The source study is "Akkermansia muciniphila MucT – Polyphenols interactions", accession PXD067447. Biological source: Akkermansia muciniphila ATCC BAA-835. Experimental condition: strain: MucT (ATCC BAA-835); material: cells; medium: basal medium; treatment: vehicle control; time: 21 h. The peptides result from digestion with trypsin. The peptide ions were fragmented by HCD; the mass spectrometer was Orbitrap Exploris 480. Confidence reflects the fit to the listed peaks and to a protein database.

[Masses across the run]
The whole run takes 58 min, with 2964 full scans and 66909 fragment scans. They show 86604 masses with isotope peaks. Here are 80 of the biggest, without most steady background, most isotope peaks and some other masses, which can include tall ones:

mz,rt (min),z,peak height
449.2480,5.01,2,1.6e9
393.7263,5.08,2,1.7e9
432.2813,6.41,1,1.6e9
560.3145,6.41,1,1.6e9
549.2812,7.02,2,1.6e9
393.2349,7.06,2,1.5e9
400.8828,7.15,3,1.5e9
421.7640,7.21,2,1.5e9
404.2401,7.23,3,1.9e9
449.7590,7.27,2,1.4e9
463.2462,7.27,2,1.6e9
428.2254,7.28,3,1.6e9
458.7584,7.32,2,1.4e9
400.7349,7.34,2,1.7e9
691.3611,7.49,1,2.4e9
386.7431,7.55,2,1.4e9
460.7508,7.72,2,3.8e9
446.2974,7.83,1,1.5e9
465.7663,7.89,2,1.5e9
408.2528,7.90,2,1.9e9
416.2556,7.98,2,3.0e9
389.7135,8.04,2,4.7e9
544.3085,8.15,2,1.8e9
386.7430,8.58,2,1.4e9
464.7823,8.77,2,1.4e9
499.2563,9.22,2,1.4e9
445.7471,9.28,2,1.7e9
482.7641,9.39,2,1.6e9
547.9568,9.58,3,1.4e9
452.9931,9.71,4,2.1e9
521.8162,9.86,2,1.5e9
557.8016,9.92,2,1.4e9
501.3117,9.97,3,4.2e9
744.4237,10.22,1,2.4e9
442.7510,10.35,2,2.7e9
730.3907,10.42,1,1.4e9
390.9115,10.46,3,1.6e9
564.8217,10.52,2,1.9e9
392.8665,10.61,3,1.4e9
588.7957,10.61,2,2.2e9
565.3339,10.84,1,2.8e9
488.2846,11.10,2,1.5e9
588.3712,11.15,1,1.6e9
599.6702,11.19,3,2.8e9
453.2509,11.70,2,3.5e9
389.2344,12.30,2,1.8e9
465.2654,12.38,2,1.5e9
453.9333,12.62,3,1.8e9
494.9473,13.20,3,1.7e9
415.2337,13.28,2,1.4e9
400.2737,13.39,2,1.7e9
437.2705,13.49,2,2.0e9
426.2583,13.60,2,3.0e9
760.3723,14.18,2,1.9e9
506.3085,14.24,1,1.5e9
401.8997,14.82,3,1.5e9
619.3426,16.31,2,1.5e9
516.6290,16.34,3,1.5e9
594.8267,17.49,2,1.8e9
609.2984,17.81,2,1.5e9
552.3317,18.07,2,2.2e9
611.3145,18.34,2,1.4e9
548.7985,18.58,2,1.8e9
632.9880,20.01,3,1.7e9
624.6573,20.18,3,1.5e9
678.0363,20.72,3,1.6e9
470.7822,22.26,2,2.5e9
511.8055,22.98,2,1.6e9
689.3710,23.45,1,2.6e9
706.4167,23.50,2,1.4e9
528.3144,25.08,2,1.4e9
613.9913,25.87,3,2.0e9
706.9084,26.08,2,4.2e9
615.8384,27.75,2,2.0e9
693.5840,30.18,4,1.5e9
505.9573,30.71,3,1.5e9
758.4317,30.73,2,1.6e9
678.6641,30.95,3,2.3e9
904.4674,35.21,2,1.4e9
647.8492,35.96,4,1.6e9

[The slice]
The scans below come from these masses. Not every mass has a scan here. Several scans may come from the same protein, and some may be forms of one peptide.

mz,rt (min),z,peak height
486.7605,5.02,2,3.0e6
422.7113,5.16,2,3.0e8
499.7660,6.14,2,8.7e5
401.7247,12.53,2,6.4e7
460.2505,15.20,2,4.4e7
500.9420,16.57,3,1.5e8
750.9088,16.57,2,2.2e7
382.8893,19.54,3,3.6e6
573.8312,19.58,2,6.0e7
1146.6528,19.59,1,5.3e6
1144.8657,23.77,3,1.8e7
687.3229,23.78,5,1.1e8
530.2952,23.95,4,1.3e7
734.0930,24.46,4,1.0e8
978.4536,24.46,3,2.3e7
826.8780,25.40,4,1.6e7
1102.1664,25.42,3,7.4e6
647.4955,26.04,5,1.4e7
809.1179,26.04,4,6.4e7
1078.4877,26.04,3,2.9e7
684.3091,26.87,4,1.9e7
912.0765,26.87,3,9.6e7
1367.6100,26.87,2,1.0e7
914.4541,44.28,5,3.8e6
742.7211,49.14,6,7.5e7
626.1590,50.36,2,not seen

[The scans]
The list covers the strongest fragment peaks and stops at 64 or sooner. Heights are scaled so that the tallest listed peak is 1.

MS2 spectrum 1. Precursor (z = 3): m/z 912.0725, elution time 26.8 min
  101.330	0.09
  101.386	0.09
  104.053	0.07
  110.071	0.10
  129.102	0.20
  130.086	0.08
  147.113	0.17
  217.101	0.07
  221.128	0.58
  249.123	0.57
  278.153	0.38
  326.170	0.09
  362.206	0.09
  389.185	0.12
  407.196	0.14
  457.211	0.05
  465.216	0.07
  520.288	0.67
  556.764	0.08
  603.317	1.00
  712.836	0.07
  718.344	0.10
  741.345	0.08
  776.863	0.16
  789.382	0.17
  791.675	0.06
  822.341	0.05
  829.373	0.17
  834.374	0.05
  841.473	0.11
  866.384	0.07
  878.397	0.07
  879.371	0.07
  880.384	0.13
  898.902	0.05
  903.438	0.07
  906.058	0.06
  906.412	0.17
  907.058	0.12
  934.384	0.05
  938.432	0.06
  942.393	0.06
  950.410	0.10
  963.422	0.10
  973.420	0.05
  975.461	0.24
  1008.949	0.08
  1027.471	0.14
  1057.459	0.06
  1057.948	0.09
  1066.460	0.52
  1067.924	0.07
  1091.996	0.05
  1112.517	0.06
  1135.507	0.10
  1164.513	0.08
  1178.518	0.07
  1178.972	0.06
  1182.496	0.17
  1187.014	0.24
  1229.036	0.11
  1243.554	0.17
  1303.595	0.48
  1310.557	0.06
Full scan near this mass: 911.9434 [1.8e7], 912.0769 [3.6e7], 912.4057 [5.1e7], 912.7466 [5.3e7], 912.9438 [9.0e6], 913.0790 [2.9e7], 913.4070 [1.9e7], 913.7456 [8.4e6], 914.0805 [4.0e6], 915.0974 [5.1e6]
Putative peptide: TFICSEKEEDAGPTNHWADPVEMK
Match confidence: 99%
Other contenders: n/a
Fragment ions:
m/z 603.317: y5
m/z 221.128: a2
m/z 249.123: b2
m/z 1066.460: b19++
m/z 278.153: y2
m/z 1187.014: y21++
m/z 975.461: y8
m/z 129.102: y1-H2O
m/z 789.382: y7
m/z 147.113: y1
m/z 829.373: y22+++
m/z 1182.496: b10
m/z 1243.554: y22++
m/z 776.863: y14++
m/z 407.196: y3
m/z 1027.471: y18++
m/z 880.384: b16++
m/z 389.185: y3-H2O
m/z 1229.036: b22++
m/z 963.422: y17++
m/z 110.071: immonium H
m/z 1135.507: y20++
m/z 718.344: y6
m/z 326.170: PVE internal
m/z 1057.948: b19-NH3++
m/z 362.206: b3
m/z 556.764: y9++
m/z 741.345: y13++
m/z 130.086: y1-NH3
m/z 1164.513: b21++
m/z 1008.949: b18++
m/z 104.053: immonium M
m/z 465.216: b4
m/z 217.101: IC internal
m/z 878.397: y23+++
m/z 712.836: y12++
m/z 791.675: y21+++
m/z 1112.517: y9
m/z 1057.459: b19-H2O++
m/z 1310.557: b12
m/z 938.432: b8
m/z 973.420: b17++
m/z 1091.996: y19++
m/z 834.374: y15++
m/z 457.211: PVEM internal
m/z 898.902: y16++

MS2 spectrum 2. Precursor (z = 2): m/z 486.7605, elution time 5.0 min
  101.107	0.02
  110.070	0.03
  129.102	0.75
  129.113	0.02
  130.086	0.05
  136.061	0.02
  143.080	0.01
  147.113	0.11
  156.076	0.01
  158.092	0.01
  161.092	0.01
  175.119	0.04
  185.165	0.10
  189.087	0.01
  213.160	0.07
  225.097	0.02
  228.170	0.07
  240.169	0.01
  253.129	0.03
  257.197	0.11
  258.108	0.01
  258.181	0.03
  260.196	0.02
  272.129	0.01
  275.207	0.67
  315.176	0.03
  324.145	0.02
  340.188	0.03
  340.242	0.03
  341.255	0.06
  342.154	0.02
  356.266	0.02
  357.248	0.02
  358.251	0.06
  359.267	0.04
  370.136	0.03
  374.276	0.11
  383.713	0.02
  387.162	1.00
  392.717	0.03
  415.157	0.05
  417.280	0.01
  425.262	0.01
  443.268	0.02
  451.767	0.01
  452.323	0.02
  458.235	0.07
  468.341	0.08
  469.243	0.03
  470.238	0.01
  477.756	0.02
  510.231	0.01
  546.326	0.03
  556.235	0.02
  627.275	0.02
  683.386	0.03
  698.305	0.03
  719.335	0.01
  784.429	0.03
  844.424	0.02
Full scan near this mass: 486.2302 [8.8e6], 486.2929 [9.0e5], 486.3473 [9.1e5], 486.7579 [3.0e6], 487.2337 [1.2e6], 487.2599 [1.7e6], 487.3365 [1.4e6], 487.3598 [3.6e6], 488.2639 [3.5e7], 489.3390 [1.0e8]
Putative peptide: STTHEAAKK
Match confidence: 99%
Other contenders: n/a
Fragment ions:
m/z 129.102: y1-H2O
m/z 275.207: y2
m/z 257.197: y2-H2O
m/z 147.113: y1
m/z 130.086: y1-NH3
m/z 698.305: b7
m/z 784.429: y7
m/z 683.386: y6
m/z 110.070: immonium H
m/z 258.181: y2-NH3
m/z 546.326: y5
m/z 392.717: y7++
m/z 477.756: prec-H2O++
m/z 627.275: b6
m/z 101.107: immonium K
m/z 383.713: y7-H2O++
m/z 556.235: b5
m/z 189.087: b2
m/z 161.092: a2
m/z 417.280: y4

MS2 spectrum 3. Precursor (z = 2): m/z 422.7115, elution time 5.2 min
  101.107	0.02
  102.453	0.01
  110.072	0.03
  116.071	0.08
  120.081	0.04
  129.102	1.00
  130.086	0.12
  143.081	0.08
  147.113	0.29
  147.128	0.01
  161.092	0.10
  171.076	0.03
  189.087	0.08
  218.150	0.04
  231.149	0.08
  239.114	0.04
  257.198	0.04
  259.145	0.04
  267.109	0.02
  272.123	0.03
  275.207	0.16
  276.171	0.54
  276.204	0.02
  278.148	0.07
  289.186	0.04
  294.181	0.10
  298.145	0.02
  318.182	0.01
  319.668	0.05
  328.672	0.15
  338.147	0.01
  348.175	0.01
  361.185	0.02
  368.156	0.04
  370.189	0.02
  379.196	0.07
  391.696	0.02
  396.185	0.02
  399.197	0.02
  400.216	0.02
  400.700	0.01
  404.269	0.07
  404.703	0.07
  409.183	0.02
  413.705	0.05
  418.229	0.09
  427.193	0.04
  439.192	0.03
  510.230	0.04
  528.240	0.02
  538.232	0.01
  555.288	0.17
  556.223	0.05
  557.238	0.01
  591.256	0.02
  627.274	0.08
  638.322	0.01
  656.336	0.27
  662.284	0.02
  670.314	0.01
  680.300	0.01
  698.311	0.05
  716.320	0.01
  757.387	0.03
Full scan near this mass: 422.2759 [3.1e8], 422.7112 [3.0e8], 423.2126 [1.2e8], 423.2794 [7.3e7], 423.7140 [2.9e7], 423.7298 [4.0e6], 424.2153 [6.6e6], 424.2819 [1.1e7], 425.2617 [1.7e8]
Compared with scan 2, this peptide measures about 128.10 Da lighter. Shared peaks include that scan's b2, b6, b7 and y1. Moved by the same mass, divided by the ion's charge: that scan's y4 to 289.186 (y3 here), y5 to 418.229 (y4 here), y6 to 555.288 (y5 here), y7 to 656.336 (y6 here), y7++ to 328.672 (y6++ here).
Putative peptide: STTHEAAK
Match confidence: 99%
Other contenders: n/a
Fragment ions:
m/z 129.102: y1-H2O
m/z 147.113: y1
m/z 656.336: y6
m/z 555.288: y5
m/z 328.672: y6++
m/z 130.086: y1-NH3
m/z 161.092: a2
m/z 418.229: y4
m/z 143.081: AA internal
m/z 189.087: b2
m/z 627.274: b6
m/z 379.196: y7++
m/z 278.148: y5++
m/z 413.705: prec-H2O++
m/z 319.668: y6-H2O++
m/z 698.311: b7
m/z 289.186: y3
m/z 239.114: TH internal
m/z 368.156: THE internal
m/z 427.193: b4
m/z 218.150: y2
m/z 439.192: THEA internal
m/z 757.387: y7
m/z 171.076: b2-H2O
m/z 272.123: b3-H2O
m/z 110.072: immonium H
m/z 409.183: b4-H2O
m/z 399.197: a4
m/z 370.189: y7-H2O++
m/z 400.216: y4-H2O
m/z 101.107: immonium K
m/z 267.109: HE internal
m/z 670.314: a7
m/z 638.322: y6-H2O
m/z 338.147: HEA internal
m/z 680.300: b7-H2O

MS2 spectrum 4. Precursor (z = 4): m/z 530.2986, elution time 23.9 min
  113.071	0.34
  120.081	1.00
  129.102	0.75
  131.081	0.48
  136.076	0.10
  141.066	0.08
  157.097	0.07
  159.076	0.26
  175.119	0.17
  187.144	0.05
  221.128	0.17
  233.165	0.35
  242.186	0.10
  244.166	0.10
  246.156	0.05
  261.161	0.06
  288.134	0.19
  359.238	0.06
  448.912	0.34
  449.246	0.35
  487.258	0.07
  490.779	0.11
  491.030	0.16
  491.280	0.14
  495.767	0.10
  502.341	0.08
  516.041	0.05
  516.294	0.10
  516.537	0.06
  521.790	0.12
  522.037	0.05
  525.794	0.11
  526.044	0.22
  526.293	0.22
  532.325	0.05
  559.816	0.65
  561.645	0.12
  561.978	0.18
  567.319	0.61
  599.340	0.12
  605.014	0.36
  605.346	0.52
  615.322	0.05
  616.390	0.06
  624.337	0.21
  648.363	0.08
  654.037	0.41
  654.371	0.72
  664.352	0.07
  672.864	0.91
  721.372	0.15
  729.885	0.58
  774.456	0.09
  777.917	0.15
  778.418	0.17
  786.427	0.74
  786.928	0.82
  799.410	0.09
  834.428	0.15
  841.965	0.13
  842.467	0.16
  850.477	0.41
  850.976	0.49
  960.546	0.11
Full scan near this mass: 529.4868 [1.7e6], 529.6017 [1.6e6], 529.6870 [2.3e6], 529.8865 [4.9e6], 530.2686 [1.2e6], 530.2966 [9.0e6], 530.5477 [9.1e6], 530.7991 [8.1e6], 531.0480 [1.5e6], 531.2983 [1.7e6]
Putative peptide: GTFIKLNPEKRPGC(+71.04)FLAR
Match confidence: 70%
Other contenders: n/a
Fragment ions:
m/z 120.081: immonium F
m/z 672.864: y11++
m/z 786.928: y13++ isotope
m/z 786.427: y13++
m/z 654.371: y16+++ isotope
m/z 559.816: y9++
m/z 567.319: y14+++
m/z 729.885: y12++
m/z 605.346: y15+++ isotope
m/z 850.976: y14++ isotope
m/z 131.081: a2
m/z 850.477: y14++
m/z 654.037: y16+++
m/z 605.014: y15+++
m/z 233.165: FI-CO internal
m/z 449.246: y11+++ isotope
m/z 448.912: y11+++
m/z 159.076: b2
m/z 526.044: prec-NH3++++
m/z 526.293: prec-NH3++++ isotope
m/z 624.337: y10++
m/z 288.134: b3-H2O
m/z 175.119: y1
m/z 778.418: y13-NH3++ isotope
m/z 491.030: y16++++ isotope
m/z 842.467: y14-NH3++ isotope
m/z 721.372: y12-NH3++
m/z 834.428: y7
m/z 777.917: y13-NH3++
m/z 491.280: y16++++ 2nd isotope
m/z 841.965: y14-NH3++
m/z 525.794: prec-H2O++++
m/z 490.779: y16++++
m/z 516.294: y17++++ isotope
m/z 242.186: IK internal
m/z 495.767: y8++
m/z 774.456: b7
m/z 502.341: FIKL internal
m/z 141.066: b2-H2O
m/z 664.352: y11-NH3++
m/z 487.258: y8-NH3++
m/z 261.161: FI internal
m/z 359.238: y3
m/z 516.041: y17++++
m/z 246.156: y2

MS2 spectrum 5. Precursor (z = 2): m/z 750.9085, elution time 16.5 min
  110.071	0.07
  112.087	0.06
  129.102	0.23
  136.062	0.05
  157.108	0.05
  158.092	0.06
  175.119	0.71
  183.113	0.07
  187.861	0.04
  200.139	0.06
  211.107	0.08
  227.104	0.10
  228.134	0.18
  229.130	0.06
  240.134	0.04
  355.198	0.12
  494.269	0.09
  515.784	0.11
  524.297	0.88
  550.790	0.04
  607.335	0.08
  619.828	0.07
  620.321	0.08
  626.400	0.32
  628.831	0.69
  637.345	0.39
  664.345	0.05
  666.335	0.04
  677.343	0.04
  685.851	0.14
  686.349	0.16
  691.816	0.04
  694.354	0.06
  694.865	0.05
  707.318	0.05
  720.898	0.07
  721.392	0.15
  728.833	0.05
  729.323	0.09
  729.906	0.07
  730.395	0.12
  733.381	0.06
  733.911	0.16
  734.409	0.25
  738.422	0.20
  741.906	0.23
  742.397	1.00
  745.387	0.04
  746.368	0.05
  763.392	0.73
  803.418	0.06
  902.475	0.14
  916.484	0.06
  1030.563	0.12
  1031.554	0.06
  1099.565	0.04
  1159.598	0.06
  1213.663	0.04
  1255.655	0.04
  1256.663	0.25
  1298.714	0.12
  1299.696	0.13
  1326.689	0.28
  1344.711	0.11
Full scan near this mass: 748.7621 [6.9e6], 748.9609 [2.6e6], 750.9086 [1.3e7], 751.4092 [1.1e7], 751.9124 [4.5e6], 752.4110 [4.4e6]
Putative peptide: LNPEKRPGCFLAR
Match confidence: 99%
Other contenders: n/a
Fragment ions:
m/z 742.397: prec-NH3++
m/z 524.297: y9++
m/z 763.392: y7
m/z 175.119: y1
m/z 628.831: y11-NH3++
m/z 637.345: y11++
m/z 1326.689: b12
m/z 1256.663: y11-NH3
m/z 741.906: prec-H2O++
m/z 738.422: b6
m/z 228.134: b2
m/z 686.349: y12-NH3++ isotope
m/z 721.392: b6-NH3
m/z 902.475: y8-NH3
m/z 685.851: y12-NH3++
m/z 1030.563: y9-NH3
m/z 355.198: PEK internal
m/z 515.784: y9-NH3++
m/z 227.104: PE internal
m/z 211.107: b2-NH3
m/z 619.828: b11-NH3++
m/z 200.139: a2
m/z 1159.598: y10-NH3
m/z 158.092: y1-NH3
m/z 112.087: immonium R-NH3
m/z 694.354: y12++
m/z 229.130: y2-NH3
m/z 157.108: y1-H2O
m/z 746.368: y7-NH3
m/z 1255.655: b11
m/z 666.335: y6

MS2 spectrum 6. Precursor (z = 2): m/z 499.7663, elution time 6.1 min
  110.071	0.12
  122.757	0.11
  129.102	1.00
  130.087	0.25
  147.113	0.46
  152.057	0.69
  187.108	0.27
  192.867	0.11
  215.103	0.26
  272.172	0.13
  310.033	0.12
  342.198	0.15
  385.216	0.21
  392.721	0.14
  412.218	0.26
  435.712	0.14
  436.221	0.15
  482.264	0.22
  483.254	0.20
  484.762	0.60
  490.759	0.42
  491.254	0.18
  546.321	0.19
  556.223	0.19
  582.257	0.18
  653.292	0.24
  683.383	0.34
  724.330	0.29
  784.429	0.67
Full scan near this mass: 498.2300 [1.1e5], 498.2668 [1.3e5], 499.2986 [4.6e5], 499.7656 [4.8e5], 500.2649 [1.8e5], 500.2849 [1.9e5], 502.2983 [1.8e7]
Against scan 2, the neutral mass is about 26.01 Da heavier. Shared peaks include that scan's y1, y5, y6, y7 and y7++. Moved by the same mass: that scan's b2 to 215.103, b5 to 582.257, b6 to 653.292, b7 to 724.330.
Putative peptide: (+26.02)-STTHEAAKK
Match confidence: 80%
Other contenders: n/a
Fragment ions:
m/z 129.102: y1-H2O
m/z 784.429: y7
m/z 147.113: y1
m/z 490.759: prec-H2O++
m/z 683.383: y6
m/z 724.330: b7
m/z 187.108: a2
m/z 215.103: b2
m/z 130.087: y1-NH3
m/z 653.292: b6
m/z 546.321: y5
m/z 491.254: prec-NH3++
m/z 582.257: b5
m/z 342.198: y6++
m/z 392.721: y7++
m/z 110.071: immonium H

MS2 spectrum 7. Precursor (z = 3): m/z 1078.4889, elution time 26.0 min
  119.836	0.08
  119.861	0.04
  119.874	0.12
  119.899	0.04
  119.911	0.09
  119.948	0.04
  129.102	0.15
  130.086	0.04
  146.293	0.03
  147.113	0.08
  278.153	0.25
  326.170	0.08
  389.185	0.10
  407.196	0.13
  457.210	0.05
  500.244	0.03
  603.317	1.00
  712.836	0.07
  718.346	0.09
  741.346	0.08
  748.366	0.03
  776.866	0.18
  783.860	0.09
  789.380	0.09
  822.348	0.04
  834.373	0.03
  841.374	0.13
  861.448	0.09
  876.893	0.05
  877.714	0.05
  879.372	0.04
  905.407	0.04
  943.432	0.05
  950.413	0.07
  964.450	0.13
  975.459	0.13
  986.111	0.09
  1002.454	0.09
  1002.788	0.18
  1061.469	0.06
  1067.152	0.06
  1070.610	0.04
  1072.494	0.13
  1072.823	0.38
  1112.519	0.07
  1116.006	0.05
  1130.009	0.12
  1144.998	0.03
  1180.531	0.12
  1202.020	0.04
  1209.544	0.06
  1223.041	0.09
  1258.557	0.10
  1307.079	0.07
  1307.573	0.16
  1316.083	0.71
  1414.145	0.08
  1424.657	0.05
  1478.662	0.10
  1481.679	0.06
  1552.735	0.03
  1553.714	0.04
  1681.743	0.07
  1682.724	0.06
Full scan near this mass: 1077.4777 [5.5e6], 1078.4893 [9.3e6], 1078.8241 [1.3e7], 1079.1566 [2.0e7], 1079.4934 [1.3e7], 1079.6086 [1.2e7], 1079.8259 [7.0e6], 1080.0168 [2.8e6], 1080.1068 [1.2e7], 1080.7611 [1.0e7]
Against scan 1, this peptide measures about 499.25 Da heavier. The peaks in common include that scan's y6, y7, y8, y9, y12++, y13++, y14++ and y15++. Shifted by that mass, divided by the ion's charge: that scan's b2 to 748.366 (b6 here), b3 to 861.448 (b7 here), b4 to 964.450 (b8 here), b10 to 1681.743 (b14 here), b16++ to 1130.009 (b20++ here).
Putative peptide: VEDRTFICSEKEEDAGPTNHWADPVEMK
Match confidence: 99%
Other contenders: n/a
Fragment ions:
m/z 603.317: y5
m/z 1316.083: b23++
m/z 1072.823: prec-NH3+++
m/z 278.153: y2
m/z 776.866: y14++
m/z 1002.788: y26+++ isotope
m/z 1307.573: b23-NH3++
m/z 129.102: y1-H2O
m/z 964.450: b8
m/z 407.196: y3
m/z 1072.494: prec-H2O+++
m/z 841.374: b14++
m/z 975.459: y8
m/z 1180.531: b10
m/z 1130.009: b20++
m/z 1478.662: b26++
m/z 389.185: y3-H2O
m/z 1258.557: b22++
m/z 789.380: y7
m/z 783.860: b13++
m/z 861.448: b7
m/z 1002.454: y26+++
m/z 1223.041: b21++
m/z 718.346: y6
m/z 326.170: PVE internal
m/z 741.346: y13++
m/z 147.113: y1
m/z 1414.145: b25++
m/z 1307.079: b23-H2O++
m/z 712.836: y12++
m/z 1681.743: b14
m/z 1112.519: y9
m/z 1481.679: y13
m/z 1061.469: b19++
m/z 1209.544: y10-NH3
m/z 457.210: PVEM internal
m/z 1424.657: y12
m/z 876.893: b15++
m/z 905.407: b16++
m/z 130.086: y1-NH3
m/z 1552.735: y14
m/z 748.366: b6
m/z 834.373: y15++
m/z 500.244: b4

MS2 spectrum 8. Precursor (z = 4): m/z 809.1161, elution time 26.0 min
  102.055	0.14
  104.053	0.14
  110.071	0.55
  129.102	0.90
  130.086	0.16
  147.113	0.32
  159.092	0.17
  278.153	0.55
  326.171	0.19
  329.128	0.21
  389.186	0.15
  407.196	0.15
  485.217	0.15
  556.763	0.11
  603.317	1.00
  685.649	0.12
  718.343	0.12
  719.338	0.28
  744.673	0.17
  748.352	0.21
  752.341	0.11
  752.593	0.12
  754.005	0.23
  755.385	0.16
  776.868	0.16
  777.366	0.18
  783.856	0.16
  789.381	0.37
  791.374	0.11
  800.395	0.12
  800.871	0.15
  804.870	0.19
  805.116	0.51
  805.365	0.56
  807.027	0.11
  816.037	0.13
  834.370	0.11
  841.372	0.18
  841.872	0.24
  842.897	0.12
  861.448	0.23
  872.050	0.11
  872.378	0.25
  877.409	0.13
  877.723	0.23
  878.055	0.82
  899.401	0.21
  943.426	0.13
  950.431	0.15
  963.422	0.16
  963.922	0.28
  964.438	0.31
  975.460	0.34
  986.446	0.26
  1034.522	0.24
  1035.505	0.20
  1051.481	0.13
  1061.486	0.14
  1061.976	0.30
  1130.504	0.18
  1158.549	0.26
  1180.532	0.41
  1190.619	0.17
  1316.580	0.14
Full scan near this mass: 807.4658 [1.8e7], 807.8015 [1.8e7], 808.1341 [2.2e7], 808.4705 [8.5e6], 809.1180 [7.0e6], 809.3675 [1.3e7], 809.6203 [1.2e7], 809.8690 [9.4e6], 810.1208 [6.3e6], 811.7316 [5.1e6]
Same neutral mass as scan 7, at another charge and at about the same time. The peaks in common include scan 7's y2, y3, y5, y6, y7, y8, y14++ and y15++.
Putative peptide: VEDRTFICSEKEEDAGPTNHWADPVEMK
Match confidence: 99%
Other contenders: n/a
Fragment ions:
m/z 603.317: y5
m/z 129.102: y1-H2O
m/z 805.365: prec-NH3++++ 2nd isotope
m/z 278.153: y2
m/z 110.071: immonium H
m/z 805.116: prec-NH3++++ isotope
m/z 1180.532: b10
m/z 789.381: y7
m/z 975.460: y8
m/z 147.113: y1
m/z 963.922: y17++ isotope
m/z 719.338: b12++
m/z 841.872: b14++ isotope
m/z 861.448: b7
m/z 877.723: b23+++
m/z 748.352: b6
m/z 326.171: PVE internal
m/z 804.870: prec-NH3++++
m/z 777.366: y14++ isotope
m/z 841.372: b14++
m/z 159.092: immonium W
m/z 963.422: y17++
m/z 130.086: y1-NH3
m/z 776.868: y14++
m/z 783.856: b13++
m/z 389.186: y3-H2O
m/z 407.196: y3
m/z 102.055: immonium E
m/z 1061.486: b19++
m/z 104.053: immonium M
m/z 1051.481: b9
m/z 718.343: y6
m/z 834.370: y15++
m/z 556.763: y9++

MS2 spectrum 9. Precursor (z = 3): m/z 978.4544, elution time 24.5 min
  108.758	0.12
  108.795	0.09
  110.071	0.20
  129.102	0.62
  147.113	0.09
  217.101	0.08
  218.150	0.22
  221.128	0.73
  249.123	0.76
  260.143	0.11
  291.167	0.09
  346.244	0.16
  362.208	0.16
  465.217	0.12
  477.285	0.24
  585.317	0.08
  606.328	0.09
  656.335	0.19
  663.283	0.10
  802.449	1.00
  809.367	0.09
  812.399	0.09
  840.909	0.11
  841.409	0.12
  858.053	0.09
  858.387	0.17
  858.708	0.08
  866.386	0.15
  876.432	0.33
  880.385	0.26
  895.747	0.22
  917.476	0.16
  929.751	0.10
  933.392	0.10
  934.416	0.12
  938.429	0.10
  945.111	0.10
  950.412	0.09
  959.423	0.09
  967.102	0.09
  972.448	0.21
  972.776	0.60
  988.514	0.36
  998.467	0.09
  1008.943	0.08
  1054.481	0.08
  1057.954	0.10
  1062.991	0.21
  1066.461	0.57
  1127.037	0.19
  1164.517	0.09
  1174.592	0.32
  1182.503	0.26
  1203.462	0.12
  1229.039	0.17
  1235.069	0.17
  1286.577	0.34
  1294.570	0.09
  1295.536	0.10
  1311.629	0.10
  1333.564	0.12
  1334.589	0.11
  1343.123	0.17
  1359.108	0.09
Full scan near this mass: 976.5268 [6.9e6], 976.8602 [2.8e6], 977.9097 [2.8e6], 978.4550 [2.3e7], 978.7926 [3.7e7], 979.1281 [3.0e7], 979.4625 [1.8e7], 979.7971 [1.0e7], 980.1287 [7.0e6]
Against scan 1, this peptide measures about 199.15 Da heavier. Recurring here: scan 1's b8, b10, b16++, b18++, b19++, b21++, b22++ and y1. Shifted by that mass: that scan's y3 to 606.328 (y5 here), y5 to 802.449 (y7 here), y6 to 917.476 (y8 here), y7 to 988.514 (y9 here), y8 to 1174.592 (y10 here).
Putative peptide: TFICSEKEEDAGPTNHWADPVEMKAK
Match confidence: 99%
Other contenders: n/a
Fragment ions:
m/z 802.449: y7
m/z 249.123: b2
m/z 221.128: a2
m/z 129.102: y1-H2O
m/z 972.776: prec-NH3+++
m/z 1066.461: b19++
m/z 988.514: y9
m/z 1286.577: y23++
m/z 876.432: y16++
m/z 1174.592: y10
m/z 1182.503: b10
m/z 880.385: b16++
m/z 477.285: y4
m/z 895.747: y24+++
m/z 218.150: y2
m/z 1062.991: y19++
m/z 972.448: prec-H2O+++
m/z 110.071: immonium H
m/z 656.335: y11++
m/z 1127.037: y20++
m/z 858.387: y23+++ isotope
m/z 1235.069: y22++
m/z 1343.123: y24++
m/z 1229.039: b22++
m/z 917.476: y8
m/z 362.208: b3
m/z 346.244: y3
m/z 841.409: y15++ isotope
m/z 465.217: b4
m/z 840.909: y15++
m/z 260.143: MK internal
m/z 663.283: b6-H2O
m/z 938.429: b8
m/z 606.328: y5
m/z 812.399: y14++
m/z 858.053: y23+++
m/z 998.467: y18++
m/z 147.113: y1
m/z 1164.517: b21++
m/z 217.101: IC internal
m/z 1008.943: b18++
m/z 1054.481: y19-NH3++

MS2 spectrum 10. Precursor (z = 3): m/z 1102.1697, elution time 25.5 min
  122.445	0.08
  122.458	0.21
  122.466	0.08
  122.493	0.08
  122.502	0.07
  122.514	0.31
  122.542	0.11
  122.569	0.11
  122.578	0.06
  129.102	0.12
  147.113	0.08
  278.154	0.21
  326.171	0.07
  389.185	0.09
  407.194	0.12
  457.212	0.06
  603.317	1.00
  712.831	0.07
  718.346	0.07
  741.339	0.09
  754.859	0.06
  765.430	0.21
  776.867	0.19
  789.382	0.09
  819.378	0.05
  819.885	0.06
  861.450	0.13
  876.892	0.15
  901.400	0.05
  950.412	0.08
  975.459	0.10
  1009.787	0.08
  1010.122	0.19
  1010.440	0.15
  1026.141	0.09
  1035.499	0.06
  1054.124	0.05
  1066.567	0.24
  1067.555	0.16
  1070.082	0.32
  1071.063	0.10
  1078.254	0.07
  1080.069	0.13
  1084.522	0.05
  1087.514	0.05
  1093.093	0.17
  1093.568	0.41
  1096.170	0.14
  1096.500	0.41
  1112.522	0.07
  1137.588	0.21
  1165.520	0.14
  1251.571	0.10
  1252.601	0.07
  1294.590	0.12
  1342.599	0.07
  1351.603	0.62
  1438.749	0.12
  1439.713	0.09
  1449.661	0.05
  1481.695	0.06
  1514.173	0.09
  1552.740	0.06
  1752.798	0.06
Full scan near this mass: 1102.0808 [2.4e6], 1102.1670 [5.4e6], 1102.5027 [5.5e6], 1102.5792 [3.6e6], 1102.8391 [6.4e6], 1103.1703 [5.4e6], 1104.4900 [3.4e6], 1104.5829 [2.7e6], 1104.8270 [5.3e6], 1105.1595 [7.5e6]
Compared with scan 7, the neutral mass is about 71.04 Da heavier. The peaks in common include that scan's y7, y8, y9, y12++, y13, y13++, y14 and y14++. Shifted by that mass, divided by the ion's charge: that scan's b8 to 1035.499, b10 to 1251.571, b13++ to 819.378, b14 to 1752.798, b14++ to 876.892.
Putative peptide: VEDRTFIC(+71.04)SEKEEDAGPTNHWADPVEMK
Match confidence: 90%
Other contenders: n/a
Fragment ions:
m/z 603.317: y5
m/z 1351.603: b23++
m/z 1096.500: prec-NH3+++
m/z 278.154: y2
m/z 776.867: y14++
m/z 876.892: b14++
m/z 1165.520: b20++
m/z 1096.170: prec-H2O+++
m/z 861.450: b7
m/z 407.194: y3
m/z 129.102: y1-H2O
m/z 1251.571: b10
m/z 975.459: y8
m/z 789.382: y7
m/z 1514.173: b26++
m/z 741.339: y13++
m/z 389.185: y3-H2O
m/z 147.113: y1
m/z 1342.599: b23-H2O++
m/z 718.346: y6
m/z 1112.522: y9
m/z 326.171: PVE internal
m/z 712.831: y12++
m/z 819.885: b13++ isotope
m/z 1035.499: b8
m/z 1752.798: b14
m/z 754.859: b12++
m/z 1481.695: y13
m/z 457.212: PVEM internal
m/z 1552.740: y14
m/z 819.378: b13++
m/z 1449.661: b25++

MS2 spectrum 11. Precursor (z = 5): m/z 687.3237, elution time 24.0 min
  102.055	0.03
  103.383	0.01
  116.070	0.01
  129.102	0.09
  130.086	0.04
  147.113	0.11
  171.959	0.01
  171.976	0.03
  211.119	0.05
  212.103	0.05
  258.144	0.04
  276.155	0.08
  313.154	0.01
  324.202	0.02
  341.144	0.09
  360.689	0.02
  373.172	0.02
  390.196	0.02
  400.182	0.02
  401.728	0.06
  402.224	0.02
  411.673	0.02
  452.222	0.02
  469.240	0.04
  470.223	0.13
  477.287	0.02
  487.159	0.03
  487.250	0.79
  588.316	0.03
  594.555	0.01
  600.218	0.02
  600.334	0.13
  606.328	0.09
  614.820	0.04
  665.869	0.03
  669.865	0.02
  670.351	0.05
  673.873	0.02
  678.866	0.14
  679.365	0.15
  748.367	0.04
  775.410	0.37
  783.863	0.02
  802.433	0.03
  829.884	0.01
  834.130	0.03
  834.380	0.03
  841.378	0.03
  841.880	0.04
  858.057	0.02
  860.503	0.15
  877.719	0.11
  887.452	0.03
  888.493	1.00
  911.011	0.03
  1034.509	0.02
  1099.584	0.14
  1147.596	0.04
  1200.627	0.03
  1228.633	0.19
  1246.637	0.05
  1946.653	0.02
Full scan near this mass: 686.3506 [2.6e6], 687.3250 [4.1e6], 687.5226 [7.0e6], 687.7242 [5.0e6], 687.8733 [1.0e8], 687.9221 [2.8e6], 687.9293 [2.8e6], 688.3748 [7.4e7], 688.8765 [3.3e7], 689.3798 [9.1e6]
Against scan 7, this peptide measures about 199.14 Da heavier. Recurring here: scan 7's b6, b13++, b14++ and y1. Shifted by that mass: scan 7's y2 to 477.287 (y4 here), y3 to 606.328 (y5 here).
Putative peptide: VEDRTFICSEKEEDAGPTNHWADPVEMKAK
Match confidence: 90%
Other contenders: n/a
Fragment ions:
m/z 147.113: y1
m/z 877.719: b23+++
m/z 129.102: y1-H2O
m/z 606.328: y5
m/z 401.728: y7++
m/z 748.367: b6
m/z 130.086: y1-NH3
m/z 841.880: b14++ isotope
m/z 841.378: b14++
m/z 102.055: immonium E
m/z 588.316: y5-H2O
m/z 783.863: b13++
m/z 477.287: y4
m/z 858.057: y23+++
Likely also present: ARLFGTEIPNEK [z=2] - y2 276.155, y3 390.196, y4 487.250, y5 600.334, b7 775.410, y8 887.452, b8 888.493, b10 1099.584, y10 1147.596, b11 1228.633

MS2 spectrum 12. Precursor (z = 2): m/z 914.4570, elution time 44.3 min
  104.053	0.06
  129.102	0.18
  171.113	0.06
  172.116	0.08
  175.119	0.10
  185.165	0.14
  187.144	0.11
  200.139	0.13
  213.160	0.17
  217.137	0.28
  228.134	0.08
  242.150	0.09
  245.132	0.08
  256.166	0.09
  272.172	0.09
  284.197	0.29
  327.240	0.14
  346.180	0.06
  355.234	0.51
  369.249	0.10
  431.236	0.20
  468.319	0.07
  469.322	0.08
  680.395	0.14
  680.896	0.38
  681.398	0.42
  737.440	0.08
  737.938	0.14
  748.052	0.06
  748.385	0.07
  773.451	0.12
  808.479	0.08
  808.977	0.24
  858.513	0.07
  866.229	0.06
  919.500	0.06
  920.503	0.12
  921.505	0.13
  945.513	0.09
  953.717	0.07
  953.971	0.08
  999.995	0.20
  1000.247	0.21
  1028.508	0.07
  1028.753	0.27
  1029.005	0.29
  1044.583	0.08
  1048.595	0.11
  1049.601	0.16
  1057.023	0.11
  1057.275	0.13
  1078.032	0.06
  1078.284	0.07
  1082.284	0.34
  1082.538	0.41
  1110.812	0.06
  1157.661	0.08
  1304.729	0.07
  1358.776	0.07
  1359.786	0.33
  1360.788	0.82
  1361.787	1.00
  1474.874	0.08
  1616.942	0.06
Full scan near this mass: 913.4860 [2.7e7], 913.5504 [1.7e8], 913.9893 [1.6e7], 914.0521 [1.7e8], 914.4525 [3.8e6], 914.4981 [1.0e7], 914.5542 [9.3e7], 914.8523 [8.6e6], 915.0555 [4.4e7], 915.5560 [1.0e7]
Putative peptide: no confident match
Seems to contain ions of: IVAALPTIKFLLDQGAR [z=2] - y1 175.119, b2 213.160, b3 284.197, b4 355.234, y4 431.236, b5 468.319, y8 919.500, y12 1358.776

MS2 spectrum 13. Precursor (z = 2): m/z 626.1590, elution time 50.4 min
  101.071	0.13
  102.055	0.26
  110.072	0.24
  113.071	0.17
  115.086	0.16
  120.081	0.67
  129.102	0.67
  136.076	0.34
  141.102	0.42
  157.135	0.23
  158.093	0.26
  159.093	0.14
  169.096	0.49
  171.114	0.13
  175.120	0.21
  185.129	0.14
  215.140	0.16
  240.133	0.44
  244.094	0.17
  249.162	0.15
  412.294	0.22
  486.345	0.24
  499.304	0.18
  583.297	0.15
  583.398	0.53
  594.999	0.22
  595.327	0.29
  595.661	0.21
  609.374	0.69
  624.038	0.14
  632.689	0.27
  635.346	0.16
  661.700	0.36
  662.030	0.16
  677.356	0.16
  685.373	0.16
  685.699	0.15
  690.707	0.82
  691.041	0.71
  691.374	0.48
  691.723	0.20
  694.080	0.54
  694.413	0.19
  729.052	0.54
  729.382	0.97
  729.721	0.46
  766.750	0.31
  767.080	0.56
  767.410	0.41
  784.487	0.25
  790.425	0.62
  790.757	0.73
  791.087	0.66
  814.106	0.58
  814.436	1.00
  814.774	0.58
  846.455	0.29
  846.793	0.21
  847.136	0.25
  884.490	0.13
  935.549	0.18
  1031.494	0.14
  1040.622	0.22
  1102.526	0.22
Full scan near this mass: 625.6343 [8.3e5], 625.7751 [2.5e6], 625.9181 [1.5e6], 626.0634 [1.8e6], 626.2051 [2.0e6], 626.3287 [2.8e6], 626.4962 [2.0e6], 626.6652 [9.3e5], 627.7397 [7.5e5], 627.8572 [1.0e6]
Putative peptide: none found

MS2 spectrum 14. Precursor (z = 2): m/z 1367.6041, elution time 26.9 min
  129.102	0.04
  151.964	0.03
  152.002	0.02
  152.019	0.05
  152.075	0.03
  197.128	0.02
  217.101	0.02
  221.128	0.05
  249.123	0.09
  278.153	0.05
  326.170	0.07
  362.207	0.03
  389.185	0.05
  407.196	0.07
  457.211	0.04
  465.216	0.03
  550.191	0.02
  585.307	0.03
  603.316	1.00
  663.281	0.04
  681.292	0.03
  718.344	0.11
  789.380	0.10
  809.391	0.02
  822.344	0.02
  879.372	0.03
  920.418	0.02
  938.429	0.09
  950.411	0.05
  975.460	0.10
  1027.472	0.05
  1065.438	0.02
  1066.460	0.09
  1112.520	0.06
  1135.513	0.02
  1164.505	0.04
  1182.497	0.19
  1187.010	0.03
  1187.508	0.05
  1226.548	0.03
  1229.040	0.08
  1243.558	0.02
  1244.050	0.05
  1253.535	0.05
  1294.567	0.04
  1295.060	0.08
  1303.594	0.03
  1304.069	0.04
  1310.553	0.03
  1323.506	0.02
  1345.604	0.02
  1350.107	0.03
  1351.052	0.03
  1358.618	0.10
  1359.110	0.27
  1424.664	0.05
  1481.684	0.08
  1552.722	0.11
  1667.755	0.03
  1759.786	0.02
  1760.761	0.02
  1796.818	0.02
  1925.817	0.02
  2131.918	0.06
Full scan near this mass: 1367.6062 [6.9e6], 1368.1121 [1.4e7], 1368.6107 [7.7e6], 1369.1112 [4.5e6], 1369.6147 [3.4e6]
The same neutral mass as scan 1, in a different charge state and at about the same time. Shared peaks include that scan's y6, y7, y8, y9, y18++, y20++, y21++ and y22++.
Putative peptide: TFICSEKEEDAGPTNHWADPVEMK
Match confidence: 90%
Other contenders: n/a
Fragment ions:
m/z 603.316: y5
m/z 1359.110: prec-NH3++
m/z 1182.497: b10
m/z 718.344: y6
m/z 1552.722: y14
m/z 789.380: y7
m/z 975.460: y8
m/z 1358.618: prec-H2O++
m/z 938.429: b8
m/z 249.123: b2
m/z 1066.460: b19++
m/z 1481.684: y13
m/z 1229.040: b22++
m/z 1295.060: b23++ isotope
m/z 326.170: PVE internal
m/z 407.196: y3
m/z 2131.918: b19
m/z 1112.520: y9
m/z 1187.508: y21++ isotope
m/z 221.128: a2
m/z 1424.664: y12
m/z 389.185: y3-H2O
m/z 1253.535: b11
m/z 278.153: y2
m/z 1244.050: y22++ isotope
m/z 1027.472: y18++
m/z 1164.505: b21++
m/z 457.211: PVEM internal
m/z 1294.567: b23++
m/z 129.102: y1-H2O
m/z 663.281: b6-H2O
m/z 465.216: b4
m/z 1310.553: b12
m/z 362.207: b3
m/z 1187.010: y21++
m/z 681.292: b6
m/z 1667.755: y15
m/z 585.307: y5-H2O
m/z 1226.548: y10
m/z 1243.558: y22++
m/z 920.418: b8-H2O
m/z 217.101: IC internal
m/z 1135.513: y20++
m/z 809.391: b7
m/z 197.128: PV internal
m/z 1925.817: y17

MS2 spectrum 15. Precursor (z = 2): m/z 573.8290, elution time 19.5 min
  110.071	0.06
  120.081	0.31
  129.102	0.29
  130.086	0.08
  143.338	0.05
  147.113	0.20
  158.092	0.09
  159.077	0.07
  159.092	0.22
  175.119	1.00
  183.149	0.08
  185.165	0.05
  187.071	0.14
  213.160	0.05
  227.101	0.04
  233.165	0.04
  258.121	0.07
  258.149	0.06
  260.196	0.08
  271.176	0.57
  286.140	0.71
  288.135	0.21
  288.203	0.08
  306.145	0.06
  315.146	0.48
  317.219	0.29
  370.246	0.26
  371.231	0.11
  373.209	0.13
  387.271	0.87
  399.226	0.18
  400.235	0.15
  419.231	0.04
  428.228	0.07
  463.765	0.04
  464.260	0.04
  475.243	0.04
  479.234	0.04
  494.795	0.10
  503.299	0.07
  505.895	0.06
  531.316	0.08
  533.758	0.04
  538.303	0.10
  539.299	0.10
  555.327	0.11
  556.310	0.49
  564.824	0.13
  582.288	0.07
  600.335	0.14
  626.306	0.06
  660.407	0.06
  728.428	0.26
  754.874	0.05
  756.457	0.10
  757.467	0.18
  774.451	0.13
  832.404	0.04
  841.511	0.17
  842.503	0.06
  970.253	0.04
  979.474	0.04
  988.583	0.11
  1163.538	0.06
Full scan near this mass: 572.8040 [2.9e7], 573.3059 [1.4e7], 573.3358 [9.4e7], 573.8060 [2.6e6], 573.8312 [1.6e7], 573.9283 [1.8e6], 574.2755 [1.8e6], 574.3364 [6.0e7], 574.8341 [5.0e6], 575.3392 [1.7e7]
Putative peptide: GTFIKLNPEK
Match confidence: 99%
Other contenders: n/a
Fragment ions:
m/z 120.081: immonium F
m/z 129.102: y1-H2O
m/z 728.428: y6
m/z 288.135: b3-H2O
m/z 147.113: y1
m/z 841.511: y7
m/z 600.335: y5
m/z 774.451: b7
m/z 373.209: y3
m/z 564.824: prec-H2O++
m/z 988.583: y8
m/z 494.795: y8++
m/z 130.086: y1-NH3
m/z 159.077: b2
m/z 306.145: b3
m/z 660.407: b6
m/z 258.149: y2-H2O
m/z 419.231: b4

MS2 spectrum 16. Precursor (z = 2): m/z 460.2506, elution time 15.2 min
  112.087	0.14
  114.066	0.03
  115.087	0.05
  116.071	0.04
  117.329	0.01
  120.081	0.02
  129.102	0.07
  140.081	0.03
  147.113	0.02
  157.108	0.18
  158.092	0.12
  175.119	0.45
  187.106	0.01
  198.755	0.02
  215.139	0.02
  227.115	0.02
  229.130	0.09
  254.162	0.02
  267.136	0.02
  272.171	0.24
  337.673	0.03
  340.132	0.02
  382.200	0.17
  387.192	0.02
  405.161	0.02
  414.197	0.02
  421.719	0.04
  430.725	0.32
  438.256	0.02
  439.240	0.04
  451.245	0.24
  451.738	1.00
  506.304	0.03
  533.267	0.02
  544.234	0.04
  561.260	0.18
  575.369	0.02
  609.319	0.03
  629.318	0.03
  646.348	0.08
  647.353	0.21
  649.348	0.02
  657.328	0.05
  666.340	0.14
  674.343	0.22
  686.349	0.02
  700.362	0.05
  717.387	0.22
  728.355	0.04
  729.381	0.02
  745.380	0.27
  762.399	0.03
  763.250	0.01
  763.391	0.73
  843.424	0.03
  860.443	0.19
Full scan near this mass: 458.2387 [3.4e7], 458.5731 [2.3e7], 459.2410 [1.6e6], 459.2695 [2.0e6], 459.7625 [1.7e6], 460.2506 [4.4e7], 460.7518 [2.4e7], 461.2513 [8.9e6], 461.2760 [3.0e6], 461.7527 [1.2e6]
Relative to scan 5, the neutral mass is about 581.32 Da lighter. The peaks in common include scan 5's y1, y6 and y7. Shifted by that mass: scan 5's b11 to 674.343 (b6 here), b12 to 745.380 (b7 here).
Putative peptide: RPGCFLAR
Match confidence: 99%
Other contenders: n/a
Fragment ions:
m/z 451.738: prec-NH3++
m/z 763.391: y7
m/z 175.119: y1
m/z 745.380: b7
m/z 451.245: prec-H2O++
m/z 717.387: a7
m/z 674.343: b6
m/z 561.260: b5
m/z 157.108: y1-H2O
m/z 382.200: y7++
m/z 666.340: y6
m/z 112.087: immonium R-NH3
m/z 158.092: y1-NH3
m/z 229.130: y2-NH3
m/z 646.348: a6
m/z 544.234: b5-NH3
m/z 728.355: b7-NH3
m/z 609.319: y5
m/z 506.304: y4
m/z 337.673: b6++
m/z 533.267: a5
m/z 414.197: b4
m/z 120.081: immonium F
m/z 405.161: PGCF internal
m/z 254.162: b2

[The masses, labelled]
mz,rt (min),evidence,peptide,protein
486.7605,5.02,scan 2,STTHEAAKK,pckG
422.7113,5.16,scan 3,STTHEAAK,pckG
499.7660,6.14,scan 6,(+26.02)-STTHEAAKK (uncertain),"pckG, if the peptide is right"
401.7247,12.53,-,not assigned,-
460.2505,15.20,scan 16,RPGCFLAR,pckG
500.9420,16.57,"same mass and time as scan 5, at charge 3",LNPEKRPGCFLAR,pckG
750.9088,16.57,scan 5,LNPEKRPGCFLAR,pckG
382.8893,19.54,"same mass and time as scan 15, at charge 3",GTFIKLNPEK,pckG
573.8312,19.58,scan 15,GTFIKLNPEK,pckG
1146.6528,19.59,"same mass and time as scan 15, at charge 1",GTFIKLNPEK,pckG
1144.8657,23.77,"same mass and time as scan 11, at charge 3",VEDRTFICSEKEEDAGPTNHWADPVEMKAK,pckG
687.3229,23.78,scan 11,VEDRTFICSEKEEDAGPTNHWADPVEMKAK,pckG
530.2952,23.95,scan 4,GTFIKLNPEKRPGC(+71.04)FLAR (uncertain),"pckG, if the peptide is right"
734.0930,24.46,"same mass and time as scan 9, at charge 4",TFICSEKEEDAGPTNHWADPVEMKAK,pckG
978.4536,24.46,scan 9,TFICSEKEEDAGPTNHWADPVEMKAK,pckG
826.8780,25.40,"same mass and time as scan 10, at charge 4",VEDRTFIC(+71.04)SEKEEDAGPTNHWADPVEMK,pckG
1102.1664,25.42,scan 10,VEDRTFIC(+71.04)SEKEEDAGPTNHWADPVEMK,pckG
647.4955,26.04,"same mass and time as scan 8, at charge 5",VEDRTFICSEKEEDAGPTNHWADPVEMK,pckG
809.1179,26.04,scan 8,VEDRTFICSEKEEDAGPTNHWADPVEMK,pckG
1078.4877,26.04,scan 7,VEDRTFICSEKEEDAGPTNHWADPVEMK,pckG
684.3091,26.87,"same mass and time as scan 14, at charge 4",TFICSEKEEDAGPTNHWADPVEMK,pckG
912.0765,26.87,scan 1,TFICSEKEEDAGPTNHWADPVEMK,pckG
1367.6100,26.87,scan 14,TFICSEKEEDAGPTNHWADPVEMK,pckG
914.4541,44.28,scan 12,not assigned,-
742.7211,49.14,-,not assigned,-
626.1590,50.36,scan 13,not assigned,-

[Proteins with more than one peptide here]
- Scans 1, 2, 3, 5, 7, 8, 9, 10, 11, 14, 15 and 16: 9 peptides of Phosphoenolpyruvate carboxykinase [GTP] (pckG, B2URF0). These scans cover residues 2-10, 45-62 and 71-100 of its 608 residues. Scans 4 and 6 may belong here too.